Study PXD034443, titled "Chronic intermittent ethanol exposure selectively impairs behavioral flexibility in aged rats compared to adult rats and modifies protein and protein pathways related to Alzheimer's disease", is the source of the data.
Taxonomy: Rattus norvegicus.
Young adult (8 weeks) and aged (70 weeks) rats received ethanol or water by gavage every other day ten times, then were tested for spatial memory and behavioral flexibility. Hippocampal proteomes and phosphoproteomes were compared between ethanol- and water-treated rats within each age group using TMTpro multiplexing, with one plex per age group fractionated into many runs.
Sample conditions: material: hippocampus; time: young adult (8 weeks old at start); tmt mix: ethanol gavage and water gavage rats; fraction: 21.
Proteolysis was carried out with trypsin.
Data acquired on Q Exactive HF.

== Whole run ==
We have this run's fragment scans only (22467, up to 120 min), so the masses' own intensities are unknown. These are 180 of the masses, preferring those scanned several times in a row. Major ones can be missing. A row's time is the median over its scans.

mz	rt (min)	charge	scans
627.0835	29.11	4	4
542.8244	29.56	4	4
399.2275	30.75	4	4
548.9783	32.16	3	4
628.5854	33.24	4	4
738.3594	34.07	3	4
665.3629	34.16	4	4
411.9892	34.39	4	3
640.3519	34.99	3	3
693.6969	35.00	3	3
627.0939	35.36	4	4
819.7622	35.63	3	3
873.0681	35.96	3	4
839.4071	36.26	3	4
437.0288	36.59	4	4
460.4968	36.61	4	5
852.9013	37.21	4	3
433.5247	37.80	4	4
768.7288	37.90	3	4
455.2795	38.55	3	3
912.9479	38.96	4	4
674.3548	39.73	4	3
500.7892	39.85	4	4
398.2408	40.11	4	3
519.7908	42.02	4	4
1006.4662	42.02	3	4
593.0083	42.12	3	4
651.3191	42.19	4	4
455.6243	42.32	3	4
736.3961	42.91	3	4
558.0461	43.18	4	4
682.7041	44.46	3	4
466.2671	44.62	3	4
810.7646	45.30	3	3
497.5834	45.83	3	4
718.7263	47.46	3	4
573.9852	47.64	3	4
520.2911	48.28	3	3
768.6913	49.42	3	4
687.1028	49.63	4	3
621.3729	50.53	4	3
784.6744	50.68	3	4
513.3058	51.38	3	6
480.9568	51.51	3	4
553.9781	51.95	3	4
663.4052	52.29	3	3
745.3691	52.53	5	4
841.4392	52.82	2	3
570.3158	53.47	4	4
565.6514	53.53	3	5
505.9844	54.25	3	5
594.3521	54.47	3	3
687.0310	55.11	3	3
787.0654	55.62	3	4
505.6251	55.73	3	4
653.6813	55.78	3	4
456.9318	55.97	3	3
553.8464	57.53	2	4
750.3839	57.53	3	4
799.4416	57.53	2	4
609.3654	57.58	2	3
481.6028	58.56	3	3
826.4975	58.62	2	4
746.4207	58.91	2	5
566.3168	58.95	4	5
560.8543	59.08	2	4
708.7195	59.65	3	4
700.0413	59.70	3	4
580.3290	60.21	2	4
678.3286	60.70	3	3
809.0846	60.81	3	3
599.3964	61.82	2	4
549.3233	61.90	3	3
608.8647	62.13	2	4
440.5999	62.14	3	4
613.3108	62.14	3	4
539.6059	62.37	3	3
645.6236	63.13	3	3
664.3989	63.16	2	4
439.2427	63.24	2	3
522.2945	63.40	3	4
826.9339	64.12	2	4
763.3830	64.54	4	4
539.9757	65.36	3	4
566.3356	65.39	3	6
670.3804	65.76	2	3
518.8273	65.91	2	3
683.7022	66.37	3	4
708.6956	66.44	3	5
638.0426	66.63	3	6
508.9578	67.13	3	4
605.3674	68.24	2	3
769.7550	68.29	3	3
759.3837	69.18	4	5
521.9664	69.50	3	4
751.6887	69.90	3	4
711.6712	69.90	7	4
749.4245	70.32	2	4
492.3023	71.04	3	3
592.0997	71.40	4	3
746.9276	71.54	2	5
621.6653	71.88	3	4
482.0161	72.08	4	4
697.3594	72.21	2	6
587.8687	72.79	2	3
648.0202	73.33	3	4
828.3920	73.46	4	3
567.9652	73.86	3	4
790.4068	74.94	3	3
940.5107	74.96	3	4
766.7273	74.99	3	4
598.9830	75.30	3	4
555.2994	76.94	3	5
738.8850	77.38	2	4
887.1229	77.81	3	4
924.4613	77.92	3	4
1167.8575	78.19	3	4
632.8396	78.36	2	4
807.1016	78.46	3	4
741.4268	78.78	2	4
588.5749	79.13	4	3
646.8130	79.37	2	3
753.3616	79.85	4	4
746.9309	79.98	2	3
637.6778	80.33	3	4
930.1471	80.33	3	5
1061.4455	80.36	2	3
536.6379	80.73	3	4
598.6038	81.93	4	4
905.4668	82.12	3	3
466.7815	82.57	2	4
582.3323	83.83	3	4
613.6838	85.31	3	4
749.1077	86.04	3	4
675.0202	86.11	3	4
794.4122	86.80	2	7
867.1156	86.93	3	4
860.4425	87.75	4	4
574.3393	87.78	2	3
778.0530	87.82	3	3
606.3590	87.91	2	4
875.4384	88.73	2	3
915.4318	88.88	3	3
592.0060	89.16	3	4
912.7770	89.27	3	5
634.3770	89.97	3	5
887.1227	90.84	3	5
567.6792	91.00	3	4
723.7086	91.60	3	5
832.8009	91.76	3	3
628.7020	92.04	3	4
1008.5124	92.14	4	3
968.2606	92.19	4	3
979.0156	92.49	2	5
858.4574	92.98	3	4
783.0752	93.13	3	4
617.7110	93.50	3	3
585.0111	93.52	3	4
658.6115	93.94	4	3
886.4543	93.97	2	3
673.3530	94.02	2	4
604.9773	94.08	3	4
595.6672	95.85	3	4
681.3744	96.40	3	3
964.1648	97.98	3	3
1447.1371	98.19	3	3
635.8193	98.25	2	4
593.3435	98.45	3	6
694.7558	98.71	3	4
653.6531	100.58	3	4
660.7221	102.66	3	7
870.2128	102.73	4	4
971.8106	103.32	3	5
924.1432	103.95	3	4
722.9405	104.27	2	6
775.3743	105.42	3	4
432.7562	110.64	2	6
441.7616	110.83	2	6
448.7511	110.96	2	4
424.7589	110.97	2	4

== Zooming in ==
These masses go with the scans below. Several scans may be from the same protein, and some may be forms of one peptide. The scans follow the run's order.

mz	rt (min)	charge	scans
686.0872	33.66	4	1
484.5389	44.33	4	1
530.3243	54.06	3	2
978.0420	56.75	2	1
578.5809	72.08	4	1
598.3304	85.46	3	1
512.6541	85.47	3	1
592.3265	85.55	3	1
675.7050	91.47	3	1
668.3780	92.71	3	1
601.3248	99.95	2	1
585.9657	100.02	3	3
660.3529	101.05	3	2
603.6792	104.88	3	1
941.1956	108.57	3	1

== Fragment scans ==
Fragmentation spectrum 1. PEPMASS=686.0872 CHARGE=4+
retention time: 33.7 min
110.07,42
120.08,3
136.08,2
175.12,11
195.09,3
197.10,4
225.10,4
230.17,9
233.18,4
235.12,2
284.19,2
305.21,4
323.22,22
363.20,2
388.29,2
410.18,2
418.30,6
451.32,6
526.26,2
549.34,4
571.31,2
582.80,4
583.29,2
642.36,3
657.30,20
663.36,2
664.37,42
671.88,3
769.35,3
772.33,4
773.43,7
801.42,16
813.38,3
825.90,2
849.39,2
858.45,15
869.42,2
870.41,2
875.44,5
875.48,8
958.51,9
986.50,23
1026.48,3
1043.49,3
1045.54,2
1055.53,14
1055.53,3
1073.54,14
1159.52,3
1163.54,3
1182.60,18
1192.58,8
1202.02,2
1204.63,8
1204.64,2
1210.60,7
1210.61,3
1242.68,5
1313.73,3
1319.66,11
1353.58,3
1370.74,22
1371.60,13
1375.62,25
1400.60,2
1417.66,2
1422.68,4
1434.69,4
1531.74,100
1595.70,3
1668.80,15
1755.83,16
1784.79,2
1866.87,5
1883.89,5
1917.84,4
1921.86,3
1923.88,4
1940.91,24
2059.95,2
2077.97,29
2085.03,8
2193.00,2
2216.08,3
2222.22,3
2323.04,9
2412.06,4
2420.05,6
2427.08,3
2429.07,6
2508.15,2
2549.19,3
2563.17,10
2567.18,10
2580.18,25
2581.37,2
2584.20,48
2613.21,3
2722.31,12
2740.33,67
Interpreted peaks:
y1 +R 175.12
y3 +ST 363.20
y4 +Y 526.26
y5 +M 657.30
y6 +D 772.33
y7 +K(+304.21) 1204.63
y8 +D 1319.66
y9 +D 1434.69
y10 +P 1531.74
y11 +H 1668.80
y12 +S 1755.83
y13 +Q 1883.89
y14 +G 1940.91
y15 +H 2077.97
y16 +D 2193.00
b1 +(+304.21)-L 418.30
b2 +M 549.34
b3 +D 664.37
b4 +H 801.42
b5 +G 858.45
b6 +Q 986.50
b7 +S 1073.54
b8 +H 1210.60
b10 +PD 1422.68
b11++ +D 769.35
b13 +K(+304.21)D 2085.03
b14 +M 2216.08
y9-NH3 1417.66
y11-H2O++ 825.90
y12-H2O++ 869.42
y13-NH3 1866.87
y14-NH3 1923.88
y15-H2O 2059.95
b7-H2O 1055.53
b8-H2O 1192.58
b17-H2O 2549.19
a4 773.43
a6 958.51
a7 1045.54
a8 1182.60
internal HG 195.09
internal SH-CO 197.10
internal SH 225.10
internal HP 235.12
internal HGQS 410.18
internal DDK(+304.21) 663.36
internal PDDK(+304.21)D 875.44
immonium H 110.07
immonium Y 136.08
intact tag 305.21
Hits:
* (+304.21)-LMDHGQSHPDDK(+304.21)DMYSTR (confidence 99%)
From: MICOS complex subunit (Apool, A6IV95)

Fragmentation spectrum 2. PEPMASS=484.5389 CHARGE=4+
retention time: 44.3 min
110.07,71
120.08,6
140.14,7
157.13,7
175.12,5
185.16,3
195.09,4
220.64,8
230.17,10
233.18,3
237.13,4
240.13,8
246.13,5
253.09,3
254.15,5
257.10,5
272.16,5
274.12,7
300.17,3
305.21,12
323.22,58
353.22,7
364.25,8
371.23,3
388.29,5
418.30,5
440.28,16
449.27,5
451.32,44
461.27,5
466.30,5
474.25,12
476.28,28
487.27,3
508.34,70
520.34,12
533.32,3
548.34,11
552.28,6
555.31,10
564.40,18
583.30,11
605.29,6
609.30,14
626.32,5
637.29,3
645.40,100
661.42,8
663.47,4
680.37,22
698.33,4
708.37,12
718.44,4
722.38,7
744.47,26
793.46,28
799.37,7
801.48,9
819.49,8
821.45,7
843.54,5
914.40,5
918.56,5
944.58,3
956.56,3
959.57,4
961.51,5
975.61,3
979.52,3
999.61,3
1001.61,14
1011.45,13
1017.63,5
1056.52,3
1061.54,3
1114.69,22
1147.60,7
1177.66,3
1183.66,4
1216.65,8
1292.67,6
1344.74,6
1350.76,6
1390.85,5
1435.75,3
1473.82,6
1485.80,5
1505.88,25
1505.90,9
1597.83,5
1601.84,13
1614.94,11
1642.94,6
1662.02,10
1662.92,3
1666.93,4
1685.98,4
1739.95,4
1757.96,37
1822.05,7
Interpreted peaks:
y1 +K(+304.21) 451.32
y2 +G 508.34
y3 +H 645.40
y4 +V 744.47
y5 +V 843.54
y6 +T 944.58
y7 +G 1001.61
y8 +L 1114.69
b1 +(+304.21)-L 418.30
b4 +C(+57.02)SG 722.38
b5 +V 821.45
a5 793.46
internal LGT-H2O 254.15
internal LGT 272.16
internal VLGT 371.23
immonium H 110.07
intact tag 305.21
Hits:
* (+304.21)-LC(+57.02)SGVLGTVVHGK(+304.21) (confidence 99%)
From: Mitochondrial carrier homolog 2 (Mtch2, A0A0G2K7P7)

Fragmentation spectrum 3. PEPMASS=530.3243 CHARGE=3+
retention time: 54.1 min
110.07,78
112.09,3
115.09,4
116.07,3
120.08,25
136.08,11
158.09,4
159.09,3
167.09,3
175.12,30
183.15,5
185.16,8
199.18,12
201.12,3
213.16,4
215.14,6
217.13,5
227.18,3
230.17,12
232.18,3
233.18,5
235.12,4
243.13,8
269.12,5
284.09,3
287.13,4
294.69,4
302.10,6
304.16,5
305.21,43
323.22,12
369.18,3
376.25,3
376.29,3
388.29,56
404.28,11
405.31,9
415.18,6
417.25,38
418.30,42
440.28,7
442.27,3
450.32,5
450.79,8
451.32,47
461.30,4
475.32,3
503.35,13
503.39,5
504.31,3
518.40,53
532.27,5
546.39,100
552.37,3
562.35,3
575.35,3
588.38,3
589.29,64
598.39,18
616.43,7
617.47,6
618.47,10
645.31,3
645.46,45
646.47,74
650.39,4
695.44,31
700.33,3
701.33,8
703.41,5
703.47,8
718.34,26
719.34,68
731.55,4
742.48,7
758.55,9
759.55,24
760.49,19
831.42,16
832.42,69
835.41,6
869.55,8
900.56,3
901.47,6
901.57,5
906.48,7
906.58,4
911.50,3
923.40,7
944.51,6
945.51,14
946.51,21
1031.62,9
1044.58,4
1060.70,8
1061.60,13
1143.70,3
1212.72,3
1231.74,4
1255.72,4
Interpreted peaks:
y1 +R 175.12
y2 +E 304.16
y3 +L 417.25
y4 +D 532.27
y5 +G 589.29
y6 +E 718.34
y7 +I 831.42
y8 +I 944.51
b2 +K(+304.21)L 546.39
b3 +V 645.46
b4 +I 758.55
y1-NH3 158.09
y2-NH3 287.13
y6-H2O 700.33
a1 405.31
a2 518.40
a3 617.47
internal EGD-H2O 284.09
internal EGD 302.10
internal IEGD 415.18
immonium R-NH3 112.09
intact tag 305.21
Hits:
* K(+304.21)LVIIEGDLER (confidence 99%)
From: Tropomyosin alpha-3 chain (Tpm3, Q63610)

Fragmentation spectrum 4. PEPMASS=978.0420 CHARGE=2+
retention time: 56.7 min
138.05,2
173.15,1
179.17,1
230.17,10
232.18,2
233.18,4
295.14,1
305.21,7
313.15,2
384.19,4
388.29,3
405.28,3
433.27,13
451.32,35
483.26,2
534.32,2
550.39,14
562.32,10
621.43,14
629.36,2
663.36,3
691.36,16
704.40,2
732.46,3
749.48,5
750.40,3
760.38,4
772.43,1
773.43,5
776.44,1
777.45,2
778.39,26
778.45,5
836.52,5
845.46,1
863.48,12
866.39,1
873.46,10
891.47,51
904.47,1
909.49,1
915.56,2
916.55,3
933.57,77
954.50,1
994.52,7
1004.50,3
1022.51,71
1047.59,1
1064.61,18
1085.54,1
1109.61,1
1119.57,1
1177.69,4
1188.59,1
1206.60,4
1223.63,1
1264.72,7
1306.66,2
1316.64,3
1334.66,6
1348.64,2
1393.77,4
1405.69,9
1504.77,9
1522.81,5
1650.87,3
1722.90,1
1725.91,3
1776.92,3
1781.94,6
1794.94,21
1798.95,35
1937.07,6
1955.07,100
Interpreted peaks:
y1 +K(+304.21) 451.32
y2 +V 550.39
y3 +A 621.43
y4 +Q 749.48
y5 +S 836.52
y6 +P 933.57
y7 +M 1064.61
y8 +L 1177.69
y9 +S 1264.72
y10 +E 1393.77
y11 +E 1522.81
b1 +(+304.21)-Q 433.27
b2 +E 562.32
b3 +E 691.36
b4 +S 778.39
b5 +L 891.47
b6 +M 1022.51
b7 +P 1119.57
b8 +S 1206.60
b9 +Q 1334.66
b10 +A 1405.69
b11 +V 1504.77
y4-NH3 732.46
y6-H2O 915.56
y6-NH3 916.55
y7-NH3 1047.59
b4-H2O 760.38
b5-H2O 873.46
b6-H2O 1004.50
b8-H2O 1188.59
b9-H2O 1316.64
a1 405.28
a2 534.32
a3 663.36
a4 750.40
a5 863.48
a6 994.52
a9 1306.66
parent 1955.07
internal PSQ-H2O 295.14
internal PSQ 313.15
internal PSQA 384.19
internal PSQAV 483.26
intact tag 305.21
Hits:
* (+304.21)-QEESLMPSQAVK(+304.21) (confidence 99%)
From: EH domain-containing protein 1 (Ehd1, Q641Z6)

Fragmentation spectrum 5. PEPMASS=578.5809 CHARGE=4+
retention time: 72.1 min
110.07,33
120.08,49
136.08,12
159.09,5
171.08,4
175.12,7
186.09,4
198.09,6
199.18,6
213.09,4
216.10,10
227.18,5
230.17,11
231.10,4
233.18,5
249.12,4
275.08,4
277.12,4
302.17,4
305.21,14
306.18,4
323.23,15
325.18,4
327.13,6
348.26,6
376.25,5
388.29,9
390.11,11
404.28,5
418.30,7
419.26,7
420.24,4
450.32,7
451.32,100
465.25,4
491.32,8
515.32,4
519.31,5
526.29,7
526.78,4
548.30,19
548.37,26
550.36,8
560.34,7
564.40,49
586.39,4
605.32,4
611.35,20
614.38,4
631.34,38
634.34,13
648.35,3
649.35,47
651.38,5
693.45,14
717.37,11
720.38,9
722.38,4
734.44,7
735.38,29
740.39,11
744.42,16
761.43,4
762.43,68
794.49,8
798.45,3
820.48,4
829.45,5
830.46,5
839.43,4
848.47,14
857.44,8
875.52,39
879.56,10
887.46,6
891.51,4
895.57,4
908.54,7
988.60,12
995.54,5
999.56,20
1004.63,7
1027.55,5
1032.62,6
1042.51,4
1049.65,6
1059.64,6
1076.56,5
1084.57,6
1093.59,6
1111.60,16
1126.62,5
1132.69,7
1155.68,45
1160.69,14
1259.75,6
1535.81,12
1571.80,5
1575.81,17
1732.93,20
Interpreted peaks:
y1 +K(+304.21) 451.32
y2 +L 564.40
y3 +E 693.45
y4 +T 794.49
y5 +N 908.54
b1 +(+304.21)-N 419.26
b2 +E 548.30
b3 +T 649.35
b4 +I 762.43
b5 +I 875.52
b6 +L 988.60
b7 +A 1059.64
y5-NH3 891.51
b3-H2O 631.34
b4-H2O 744.42
a4 734.44
internal AN 186.09
internal NT-H2O 198.09
internal II-CO 199.18
internal ET-H2O 213.09
internal NT 216.10
internal II 227.18
internal ET 231.10
intact tag 305.21
Hits:
* (+304.21)-NETIILANTENTELK(+304.21) (confidence 99%)
From: Twinfilin-1 (Twf1, Q5RJR2)

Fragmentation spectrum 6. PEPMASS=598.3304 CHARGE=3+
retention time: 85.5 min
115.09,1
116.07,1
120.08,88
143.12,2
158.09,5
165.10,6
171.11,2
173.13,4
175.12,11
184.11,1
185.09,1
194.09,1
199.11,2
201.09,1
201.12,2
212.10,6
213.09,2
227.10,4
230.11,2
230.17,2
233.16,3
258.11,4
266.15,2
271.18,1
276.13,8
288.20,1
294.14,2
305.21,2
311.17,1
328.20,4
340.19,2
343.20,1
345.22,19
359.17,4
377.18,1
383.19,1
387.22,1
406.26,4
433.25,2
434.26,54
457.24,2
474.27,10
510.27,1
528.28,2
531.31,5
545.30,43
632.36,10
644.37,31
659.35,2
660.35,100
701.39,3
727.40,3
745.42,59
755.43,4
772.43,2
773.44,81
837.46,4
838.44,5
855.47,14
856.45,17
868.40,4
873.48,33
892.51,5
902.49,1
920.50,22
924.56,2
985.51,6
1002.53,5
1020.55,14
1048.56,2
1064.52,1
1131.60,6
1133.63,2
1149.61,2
Interpreted peaks:
y1 +R 175.12
y2 +L 288.20
y3 +G 345.22
y4 +E 474.27
y5 +A 545.30
y6 +V 644.37
y7 +T 745.42
y8 +Q 873.48
y9 +F 1020.55
y10 +L 1133.63
b1 +(+304.21)-E 434.26
b2 +P 531.31
b3 +E 660.35
b4 +L 773.44
b5 +F 920.50
b6 +Q 1048.56
b7 +T 1149.61
y1-NH3 158.09
y2-NH3 271.18
y3-NH3 328.20
y4-NH3 457.24
y5-NH3 528.28
y7-H2O 727.40
y8-H2O 855.47
y8-NH3 856.45
y9-H2O 1002.53
b4-H2O 755.43
b5-H2O 902.49
b7-H2O 1131.60
a1 406.26
a3 632.36
a5 892.51
internal VA-CO 143.12
internal VA 171.11
internal TV-CO 173.13
internal PE-CO 199.11
internal AE 201.09
internal TV 201.12
internal QT-H2O 212.10
internal PE 227.10
internal QT 230.11
internal AEG 258.11
internal FQ 276.13
internal PEL 340.19
internal FQT-H2O 359.17
internal FQT 377.18
immonium F 120.08
intact tag 305.21
Hits:
* (+304.21)-EPELFQTVAEGLR (confidence 99%)
From: EH domain-containing protein 1 (Ehd1, Q641Z6)

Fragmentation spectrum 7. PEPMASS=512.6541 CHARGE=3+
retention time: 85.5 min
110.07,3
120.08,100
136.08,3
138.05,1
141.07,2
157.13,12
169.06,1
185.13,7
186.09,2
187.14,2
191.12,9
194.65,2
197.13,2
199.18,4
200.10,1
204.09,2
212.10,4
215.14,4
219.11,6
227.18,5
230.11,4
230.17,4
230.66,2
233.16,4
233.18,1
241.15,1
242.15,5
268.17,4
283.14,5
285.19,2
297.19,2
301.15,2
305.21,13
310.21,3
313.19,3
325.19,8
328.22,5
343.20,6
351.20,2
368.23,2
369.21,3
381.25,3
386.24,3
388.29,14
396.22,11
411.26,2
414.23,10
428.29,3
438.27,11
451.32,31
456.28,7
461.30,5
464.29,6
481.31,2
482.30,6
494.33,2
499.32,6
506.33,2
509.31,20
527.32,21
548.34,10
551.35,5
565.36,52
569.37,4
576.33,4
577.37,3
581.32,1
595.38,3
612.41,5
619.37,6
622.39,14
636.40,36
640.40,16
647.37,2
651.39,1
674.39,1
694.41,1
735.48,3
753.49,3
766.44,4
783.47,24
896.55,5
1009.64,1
Interpreted peaks:
y1 +K(+304.21) 451.32
y2 +N 565.36
y3 +A 636.40
y4 +F 783.47
y5 +I 896.55
y6 +L 1009.64
b2 +LA 185.13
b3 +G 242.15
b4 +A 313.19
b5 +T 414.23
b6 +L 527.32
b7 +L 640.40
b8 +I 753.49
y2-NH3 548.34
y3-NH3 619.37
y4-NH3 766.44
b5-H2O 396.22
b6-H2O 509.31
b7-H2O 622.39
b8-H2O 735.48
a2 157.13
a4 285.19
a5 386.24
a6 499.32
a7 612.41
internal AN 186.09
internal TL-CO 187.14
internal FA-CO 191.12
internal TL-H2O 197.13
internal LL-CO 199.18
internal AGA 200.10
internal GAT-H2O 212.10
internal TL 215.14
internal FA 219.11
internal LL 227.18
internal GAT 230.11
internal AGAT 301.15
internal TLL-H2O 310.21
internal TLL 328.22
internal GATL 343.20
immonium F 120.08
intact tag 305.21
Hits:
* LAGATLLIFANK(+304.21) (confidence 99%)
From: ADP-ribosylation factor-like protein 2 (Arl2, O08697)

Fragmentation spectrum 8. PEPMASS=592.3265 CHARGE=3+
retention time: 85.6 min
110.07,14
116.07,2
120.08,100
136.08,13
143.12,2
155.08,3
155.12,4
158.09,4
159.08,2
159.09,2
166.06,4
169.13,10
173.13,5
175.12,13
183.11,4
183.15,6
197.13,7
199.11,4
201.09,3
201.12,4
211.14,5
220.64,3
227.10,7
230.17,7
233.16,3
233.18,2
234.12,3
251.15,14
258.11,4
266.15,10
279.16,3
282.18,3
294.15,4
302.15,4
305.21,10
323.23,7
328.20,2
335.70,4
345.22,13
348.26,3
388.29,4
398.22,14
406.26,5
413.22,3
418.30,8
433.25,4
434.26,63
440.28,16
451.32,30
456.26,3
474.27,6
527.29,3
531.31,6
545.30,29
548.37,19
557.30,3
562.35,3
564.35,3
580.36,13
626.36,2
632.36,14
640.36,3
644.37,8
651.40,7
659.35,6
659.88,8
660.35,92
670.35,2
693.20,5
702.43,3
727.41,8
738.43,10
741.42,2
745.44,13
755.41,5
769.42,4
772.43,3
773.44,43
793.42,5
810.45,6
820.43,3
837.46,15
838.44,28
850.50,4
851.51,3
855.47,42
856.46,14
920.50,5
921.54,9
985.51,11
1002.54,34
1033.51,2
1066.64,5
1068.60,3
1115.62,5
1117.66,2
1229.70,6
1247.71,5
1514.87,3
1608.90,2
Interpreted peaks: nothing assigned
Hits: unknown

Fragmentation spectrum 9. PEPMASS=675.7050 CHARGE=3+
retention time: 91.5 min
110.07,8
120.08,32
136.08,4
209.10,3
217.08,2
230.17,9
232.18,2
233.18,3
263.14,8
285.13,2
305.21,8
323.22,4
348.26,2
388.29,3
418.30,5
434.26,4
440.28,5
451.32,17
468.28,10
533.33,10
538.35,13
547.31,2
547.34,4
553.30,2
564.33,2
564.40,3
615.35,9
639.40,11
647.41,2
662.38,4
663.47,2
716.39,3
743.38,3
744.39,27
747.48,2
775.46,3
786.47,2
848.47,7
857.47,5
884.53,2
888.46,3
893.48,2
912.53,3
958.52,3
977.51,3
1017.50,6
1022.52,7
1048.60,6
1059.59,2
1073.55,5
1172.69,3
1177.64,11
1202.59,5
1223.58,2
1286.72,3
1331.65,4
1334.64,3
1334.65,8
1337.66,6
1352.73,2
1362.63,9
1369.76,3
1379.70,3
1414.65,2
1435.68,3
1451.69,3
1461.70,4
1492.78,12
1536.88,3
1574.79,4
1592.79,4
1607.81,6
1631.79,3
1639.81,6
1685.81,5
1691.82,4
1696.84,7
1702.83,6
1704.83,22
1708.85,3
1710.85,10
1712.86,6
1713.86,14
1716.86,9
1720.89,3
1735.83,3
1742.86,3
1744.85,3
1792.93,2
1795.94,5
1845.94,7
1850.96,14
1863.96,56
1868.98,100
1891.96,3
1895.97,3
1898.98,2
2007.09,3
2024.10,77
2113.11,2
Interpreted peaks:
y1 +K(+304.21) 451.32
y2 +I 564.40
y3 +V 663.47
y6 +FSE(+21.98) 1048.60
y7 +E 1177.64
y9 +SD 1379.70
y10 +I 1492.78
y11 +D 1607.81
b1 +(+304.21)-L 418.30
b2 +D 533.33
b5 +ISD 848.47
b6 +E 977.51
b9 +FSE(+21.98) 1362.63
b10 +V 1461.70
b11 +I 1574.79
a9 1334.64
immonium F 120.08
intact tag 305.21
Hits:
* (+304.21)-LDISDEFSEVIK(+304.21) plus a sodium ion in place of a proton (+21.982 Da), site not determined (confidence 90%)
From: EH domain-containing protein 1 (Ehd1, Q641Z6) (or a close relative)

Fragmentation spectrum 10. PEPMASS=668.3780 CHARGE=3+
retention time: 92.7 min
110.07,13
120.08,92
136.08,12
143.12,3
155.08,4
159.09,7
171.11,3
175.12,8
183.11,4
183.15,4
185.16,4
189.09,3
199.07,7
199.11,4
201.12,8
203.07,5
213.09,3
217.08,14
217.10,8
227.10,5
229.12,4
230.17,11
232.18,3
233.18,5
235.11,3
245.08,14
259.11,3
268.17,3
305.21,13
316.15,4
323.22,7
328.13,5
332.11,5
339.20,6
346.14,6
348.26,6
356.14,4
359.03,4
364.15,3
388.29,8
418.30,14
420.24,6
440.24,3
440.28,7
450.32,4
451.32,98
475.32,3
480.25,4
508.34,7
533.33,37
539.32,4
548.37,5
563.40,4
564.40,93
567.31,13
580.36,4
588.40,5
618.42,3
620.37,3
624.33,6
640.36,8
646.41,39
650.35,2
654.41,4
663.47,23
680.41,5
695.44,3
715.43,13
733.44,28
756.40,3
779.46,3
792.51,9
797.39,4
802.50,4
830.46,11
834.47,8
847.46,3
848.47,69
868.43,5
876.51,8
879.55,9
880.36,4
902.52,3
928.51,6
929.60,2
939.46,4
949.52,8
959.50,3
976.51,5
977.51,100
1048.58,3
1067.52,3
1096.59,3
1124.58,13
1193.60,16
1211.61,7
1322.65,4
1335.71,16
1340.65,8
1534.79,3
Compared with scan 9, this peptide measures about 21.98 Da lighter. Recurring here: that scan's b1, b2, b5, b6, y1, y2 and y3. Shifted by that mass: scan 9's b9 to 1340.65.
Interpreted peaks:
y1 +K(+304.21) 451.32
y2 +I 564.40
y3 +V 663.47
y4 +E 792.51
y5 +S 879.55
b1 +(+304.21)-L 418.30
b2 +D 533.33
b3 +I 646.41
b4 +S 733.44
b5 +D 848.47
b6 +E 977.51
b7 +F 1124.58
b8 +S 1211.61
b9 +E 1340.65
b4-H2O 715.43
b5-H2O 830.46
b6-H2O 959.50
b8-H2O 1193.60
b9-H2O 1322.65
b11-H2O 1534.79
a3 618.42
a6 949.52
a7 1096.59
internal IS-H2O 183.11
internal SE-CO 189.09
internal SE-H2O 199.07
internal IS 201.12
internal SD 203.07
internal SE 217.08
internal FS-H2O 217.10
internal DI 229.12
internal FS 235.11
internal DE 245.08
internal DIS 316.15
internal SDE 332.11
internal EFS-H2O 346.14
internal EFS 364.15
immonium F 120.08
intact tag 305.21
Hits:
* (+304.21)-LDISDEFSEVIK(+304.21) (confidence 99%)
From: EH domain-containing protein 1 (Ehd1, Q641Z6) (or a close relative)

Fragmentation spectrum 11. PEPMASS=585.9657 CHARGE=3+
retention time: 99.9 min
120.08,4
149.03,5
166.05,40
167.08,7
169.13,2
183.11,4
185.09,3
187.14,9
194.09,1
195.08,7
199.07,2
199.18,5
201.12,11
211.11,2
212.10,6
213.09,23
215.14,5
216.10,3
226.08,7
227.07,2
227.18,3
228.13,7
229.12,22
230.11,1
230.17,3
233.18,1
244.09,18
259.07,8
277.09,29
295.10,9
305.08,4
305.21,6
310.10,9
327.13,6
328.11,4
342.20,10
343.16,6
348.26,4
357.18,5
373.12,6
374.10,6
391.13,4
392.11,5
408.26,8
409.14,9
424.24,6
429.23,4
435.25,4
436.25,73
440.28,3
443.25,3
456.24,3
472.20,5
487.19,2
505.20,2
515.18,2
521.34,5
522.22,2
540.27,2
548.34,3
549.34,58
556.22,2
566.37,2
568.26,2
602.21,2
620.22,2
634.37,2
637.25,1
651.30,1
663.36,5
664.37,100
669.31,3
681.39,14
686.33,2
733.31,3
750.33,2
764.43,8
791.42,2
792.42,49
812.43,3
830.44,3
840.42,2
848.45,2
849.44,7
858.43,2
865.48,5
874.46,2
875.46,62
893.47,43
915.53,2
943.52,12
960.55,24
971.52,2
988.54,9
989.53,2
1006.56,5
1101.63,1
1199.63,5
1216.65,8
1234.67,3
Interpreted peaks:
y1 +M(+15.99) 166.05
y2 +E 295.10
y3 +N 409.14
y4 +L 522.22
y5 +D 637.25
y6 +L 750.33
b1 +(+304.21)-M 436.25
b2 +L 549.34
b3 +D 664.37
b4 +Q 792.42
b5 +T 893.47
b6 +L 1006.56
b8 +LD 1234.67
y2-H2O 277.09
y3-H2O 391.13
y3-NH3 392.11
y4-NH3 505.20
y5-NH3 620.22
y6-CH4SO 686.33
y6-NH3 733.31
b5-H2O 875.46
b6-H2O 988.54
b6-NH3 989.53
b7-H2O 1101.63
b8-H2O 1216.65
a1 408.26
a2 521.34
a4 764.43
a5 865.48
internal TL-CO 187.14
internal LL-CO 199.18
internal LD-CO 201.12
internal QT-H2O 212.10
internal TL 215.14
internal DQ-CO 216.10
internal LL 227.18
internal LN 228.13
internal LD 229.12
internal QT 230.11
internal DQ 244.09
internal LLD 342.20
internal DLN 343.16
internal LDQ 357.18
internal TLLD 443.25
internal LDLN 456.24
internal DLNE 472.20
intact tag 305.21
Hits:
* (+304.21)-MLDQTLLDLNEM(+15.99) (confidence 99%)
From: Tropomyosin alpha-3 chain (Tpm3, Q63610)

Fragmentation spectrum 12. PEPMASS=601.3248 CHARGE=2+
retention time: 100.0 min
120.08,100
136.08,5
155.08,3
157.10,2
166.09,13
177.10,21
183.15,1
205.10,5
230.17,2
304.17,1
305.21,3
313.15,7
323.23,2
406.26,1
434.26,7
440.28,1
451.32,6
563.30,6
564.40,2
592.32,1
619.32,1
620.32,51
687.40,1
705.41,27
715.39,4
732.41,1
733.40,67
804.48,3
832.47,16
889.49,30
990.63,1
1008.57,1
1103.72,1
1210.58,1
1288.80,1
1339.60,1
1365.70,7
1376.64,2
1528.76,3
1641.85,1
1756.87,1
Interpreted peaks:
y1 +F 166.09
y2 +F 313.15
b1 +(+304.21)-E 434.26
b2 +E 563.30
b3 +G 620.32
b4 +I 733.40
b5 +V 832.47
b6 +G 889.49
b4-H2O 715.39
a1 406.26
a4 705.41
a5 804.48
parent-H2O++ 592.32
internal VG 157.10
internal GF-CO 177.10
internal GF 205.10
internal VGF 304.17
immonium F 120.08
intact tag 305.21
Hits:
* (+304.21)-EEGIVGFF (confidence 99%)
From: Mitochondrial carrier homolog 2 (Mtch2, A0A0G2K7P7)

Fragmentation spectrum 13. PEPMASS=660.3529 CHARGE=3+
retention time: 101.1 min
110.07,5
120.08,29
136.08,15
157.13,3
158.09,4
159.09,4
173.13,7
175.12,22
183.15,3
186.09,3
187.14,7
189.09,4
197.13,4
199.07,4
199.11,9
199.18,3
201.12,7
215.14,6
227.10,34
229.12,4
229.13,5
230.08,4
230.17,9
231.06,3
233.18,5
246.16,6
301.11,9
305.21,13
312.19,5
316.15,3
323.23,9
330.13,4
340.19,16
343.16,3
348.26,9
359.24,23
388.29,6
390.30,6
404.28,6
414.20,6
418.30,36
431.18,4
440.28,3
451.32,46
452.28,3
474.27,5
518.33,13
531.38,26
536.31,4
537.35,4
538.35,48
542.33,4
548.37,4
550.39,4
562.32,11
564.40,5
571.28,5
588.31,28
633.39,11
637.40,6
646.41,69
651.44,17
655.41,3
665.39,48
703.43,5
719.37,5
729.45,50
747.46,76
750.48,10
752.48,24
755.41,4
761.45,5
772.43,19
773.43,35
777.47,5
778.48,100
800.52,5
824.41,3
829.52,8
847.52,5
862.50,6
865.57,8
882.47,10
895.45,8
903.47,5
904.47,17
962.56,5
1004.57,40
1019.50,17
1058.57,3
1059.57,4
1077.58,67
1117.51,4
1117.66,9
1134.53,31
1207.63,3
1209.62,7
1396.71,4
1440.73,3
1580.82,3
Interpreted peaks:
y1 +R 175.12
y2 +A 246.16
y3 +I 359.24
y4 +D 474.27
y5 +N 588.31
y7 +LA 772.43
y8 +M 903.47
b1 +(+304.21)-L 418.30
b2 +L 531.38
b3 +D 646.41
b4 +T 747.46
b8 1207.63
y1-NH3 158.09
y2-NH3 229.13
y5-NH3 571.28
y7-NH3 755.41
b4-H2O 729.45
b7-H2O 1058.57
a1 390.30
internal AND 301.11
internal DTV 316.15
internal VDD 330.13
internal NDI 343.16
internal LAND 414.20
internal DTVD 431.18
intact tag 305.21
b7-H2O isotope 1059.57
Hits:
* (+304.21)-LLDTVDDMLANDIAR (confidence 99%)
From: EH domain-containing protein 1 (Ehd1, Q641Z6)

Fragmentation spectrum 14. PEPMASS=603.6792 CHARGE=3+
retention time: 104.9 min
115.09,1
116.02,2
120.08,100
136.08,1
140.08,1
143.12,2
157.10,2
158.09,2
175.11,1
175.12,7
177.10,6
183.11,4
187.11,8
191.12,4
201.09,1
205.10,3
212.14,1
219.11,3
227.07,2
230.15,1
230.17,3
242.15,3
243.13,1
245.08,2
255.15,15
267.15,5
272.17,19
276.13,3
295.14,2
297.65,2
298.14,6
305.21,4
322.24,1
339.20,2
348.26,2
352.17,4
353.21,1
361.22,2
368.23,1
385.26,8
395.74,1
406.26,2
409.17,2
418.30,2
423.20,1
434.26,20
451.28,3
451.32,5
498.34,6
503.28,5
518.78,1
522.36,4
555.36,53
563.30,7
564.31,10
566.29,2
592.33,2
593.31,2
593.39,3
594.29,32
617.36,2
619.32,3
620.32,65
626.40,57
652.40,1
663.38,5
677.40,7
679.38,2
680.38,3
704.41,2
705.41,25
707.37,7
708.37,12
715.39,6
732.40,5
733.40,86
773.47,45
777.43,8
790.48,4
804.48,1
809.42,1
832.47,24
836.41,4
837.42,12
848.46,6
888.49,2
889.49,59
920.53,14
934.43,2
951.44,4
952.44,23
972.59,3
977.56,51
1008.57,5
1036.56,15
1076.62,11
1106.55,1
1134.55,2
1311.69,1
Against scan 12, the neutral mass is about 607.38 Da heavier. Recurring here: scan 12's b1, b2, b3, b4, b5 and b6. Shifted by that mass: scan 12's y1 to 773.47 (y7 here), y2 to 920.53 (y8 here).
Interpreted peaks:
y1 +R 175.12
y2 +P 272.17
y3 +I 385.26
y4 +L 498.34
y5 +G 555.36
y6 +A 626.40
y7 +F 773.47
y8 +F 920.53
y9 +G 977.56
y10 +V 1076.62
b1 +(+304.21)-E 434.26
b2 +E 563.30
b3 +G 620.32
b4 +I 733.40
b5 +V 832.47
b6 +G 889.49
b7 +F 1036.56
b10 +FAG 1311.69
y1-NH3 158.09
y2-NH3 255.15
y3-NH3 368.23
b4-H2O 715.39
a1 406.26
a3 592.33
a4 705.41
a5 804.48
a7 1008.57
internal VG 157.10
internal GF-CO 177.10
internal FA-CO 191.12
internal GF 205.10
internal FA 219.11
internal AGL 242.15
internal FF-CO 267.15
internal FAG 276.13
internal FF 295.14
internal GFF 352.17
internal GFFA 423.20
immonium F 120.08
intact tag 305.21
Hits:
* (+304.21)-EEGIVGFFAGLIPR (confidence 99%)
From: Mitochondrial carrier homolog 2 (Mtch2, A0A0G2K7P7)

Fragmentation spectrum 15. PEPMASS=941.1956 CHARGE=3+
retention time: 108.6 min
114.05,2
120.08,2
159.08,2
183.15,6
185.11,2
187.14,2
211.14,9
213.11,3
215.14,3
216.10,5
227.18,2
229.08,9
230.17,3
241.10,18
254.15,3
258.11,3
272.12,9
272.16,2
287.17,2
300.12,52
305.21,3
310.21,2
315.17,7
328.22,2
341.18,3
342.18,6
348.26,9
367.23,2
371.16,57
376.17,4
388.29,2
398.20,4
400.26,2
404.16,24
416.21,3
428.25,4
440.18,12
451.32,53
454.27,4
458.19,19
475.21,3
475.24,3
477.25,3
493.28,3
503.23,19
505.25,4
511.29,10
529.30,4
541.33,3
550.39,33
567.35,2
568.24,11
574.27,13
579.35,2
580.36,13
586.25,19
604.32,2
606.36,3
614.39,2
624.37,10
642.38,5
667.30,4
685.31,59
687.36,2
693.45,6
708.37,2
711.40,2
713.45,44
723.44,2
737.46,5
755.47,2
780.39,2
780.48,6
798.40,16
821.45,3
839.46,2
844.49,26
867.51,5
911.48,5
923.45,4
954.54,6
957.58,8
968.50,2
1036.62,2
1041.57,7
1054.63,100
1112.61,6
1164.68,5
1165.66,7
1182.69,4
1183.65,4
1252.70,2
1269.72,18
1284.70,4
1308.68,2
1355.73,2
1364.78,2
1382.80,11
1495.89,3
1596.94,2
Interpreted peaks:
y1 +K(+304.21) 451.32
y2 +V 550.39
y3 +Y 713.45
y4 +M 844.49
y5 +L 957.58
y6 +P 1054.63
y7 +Q 1182.69
y8 +S 1269.72
y9 +L 1382.80
y10 +I 1495.89
y11 +T 1596.94
b1 +(+42.01)-A 114.05
b2 +D 229.08
b3 +A 300.12
b4 +A 371.16
b5 +S 458.19
b6 +Q 586.25
b7 +V 685.31
b8 +L 798.40
b9 +L 911.48
b10 +G 968.50
y7-NH3 1165.66
y8-NH3 1252.70
y9-H2O 1364.78
b5-H2O 440.18
b6-H2O 568.24
b7-H2O 667.30
b8-H2O 780.39
b14-H2O 1308.68
a3 272.12
internal AS 159.08
internal PL-CO 183.15
internal LT-CO 187.14
internal PL 211.14
internal LT 215.14
internal SQ 216.10
internal LL 227.18
internal GLT-H2O 254.15
internal DAA 258.11
internal GLT 272.16
internal LTI-H2O 310.21
internal SQV 315.17
internal LTI 328.22
internal PLM 342.18
internal SQVL 428.25
internal PLMY 505.25
internal PLMYV 604.32
intact tag 305.21
Hits:
* (+42.01)-ADAASQVLLGSGLTILSQPLMYVK(+304.21) (confidence 99%)
From: Mitochondrial carrier homolog 2 (Mtch2, A0A0G2K7P7)

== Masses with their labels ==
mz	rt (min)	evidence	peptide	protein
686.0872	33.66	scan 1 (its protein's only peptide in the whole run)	(+304.21)-LMDHGQSHPDDK(+304.21)DMYSTR	Apool (rests on one peptide)
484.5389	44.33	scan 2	(+304.21)-LC(+57.02)SGVLGTVVHGK(+304.21)	Mtch2
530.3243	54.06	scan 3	K(+304.21)LVIIEGDLER	Tpm3
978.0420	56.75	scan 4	(+304.21)-QEESLMPSQAVK(+304.21)	Ehd1
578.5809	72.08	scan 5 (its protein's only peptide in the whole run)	(+304.21)-NETIILANTENTELK(+304.21)	Twf1 (rests on one peptide)
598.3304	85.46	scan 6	(+304.21)-EPELFQTVAEGLR	Ehd1
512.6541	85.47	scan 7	LAGATLLIFANK(+304.21)	Arl2
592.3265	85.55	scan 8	unlabelled	-
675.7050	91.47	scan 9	(+304.21)-LDISDEFSEVIK(+304.21) plus a sodium ion in place of a proton (+21.982 Da), site not determined	Ehd1 (or a close relative)
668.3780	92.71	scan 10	(+304.21)-LDISDEFSEVIK(+304.21)	Ehd1 (or a close relative)
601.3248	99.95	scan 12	(+304.21)-EEGIVGFF	Mtch2
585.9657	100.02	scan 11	(+304.21)-MLDQTLLDLNEM(+15.99)	Tpm3
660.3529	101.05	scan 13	(+304.21)-LLDTVDDMLANDIAR	Ehd1
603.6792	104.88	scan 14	(+304.21)-EEGIVGFFAGLIPR	Mtch2
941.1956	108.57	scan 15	(+42.01)-ADAASQVLLGSGLTILSQPLMYVK(+304.21)	Mtch2

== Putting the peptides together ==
- Scans 2, 12, 14 and 15: 4 peptides of Mitochondrial carrier homolog 2 (Mtch2, A0A0G2K7P7). These scans cover residues 2-25, 78-90 and 163-176 of its 294 residues.
- Scans 3 and 11: 2 peptides of Tropomyosin alpha-3 chain (Tpm3, Q63610). These scans cover residues 132-142 and 237-248 of its 248 residues.
- Scans 4, 6, 9, 10 and 13: 4 peptides of EH domain-containing protein 1 (Ehd1, Q641Z6). These scans cover residues 14-26, 194-205, 378-392 and 399-410 of its 534 residues. 1 of the peptides could also come from a close relative.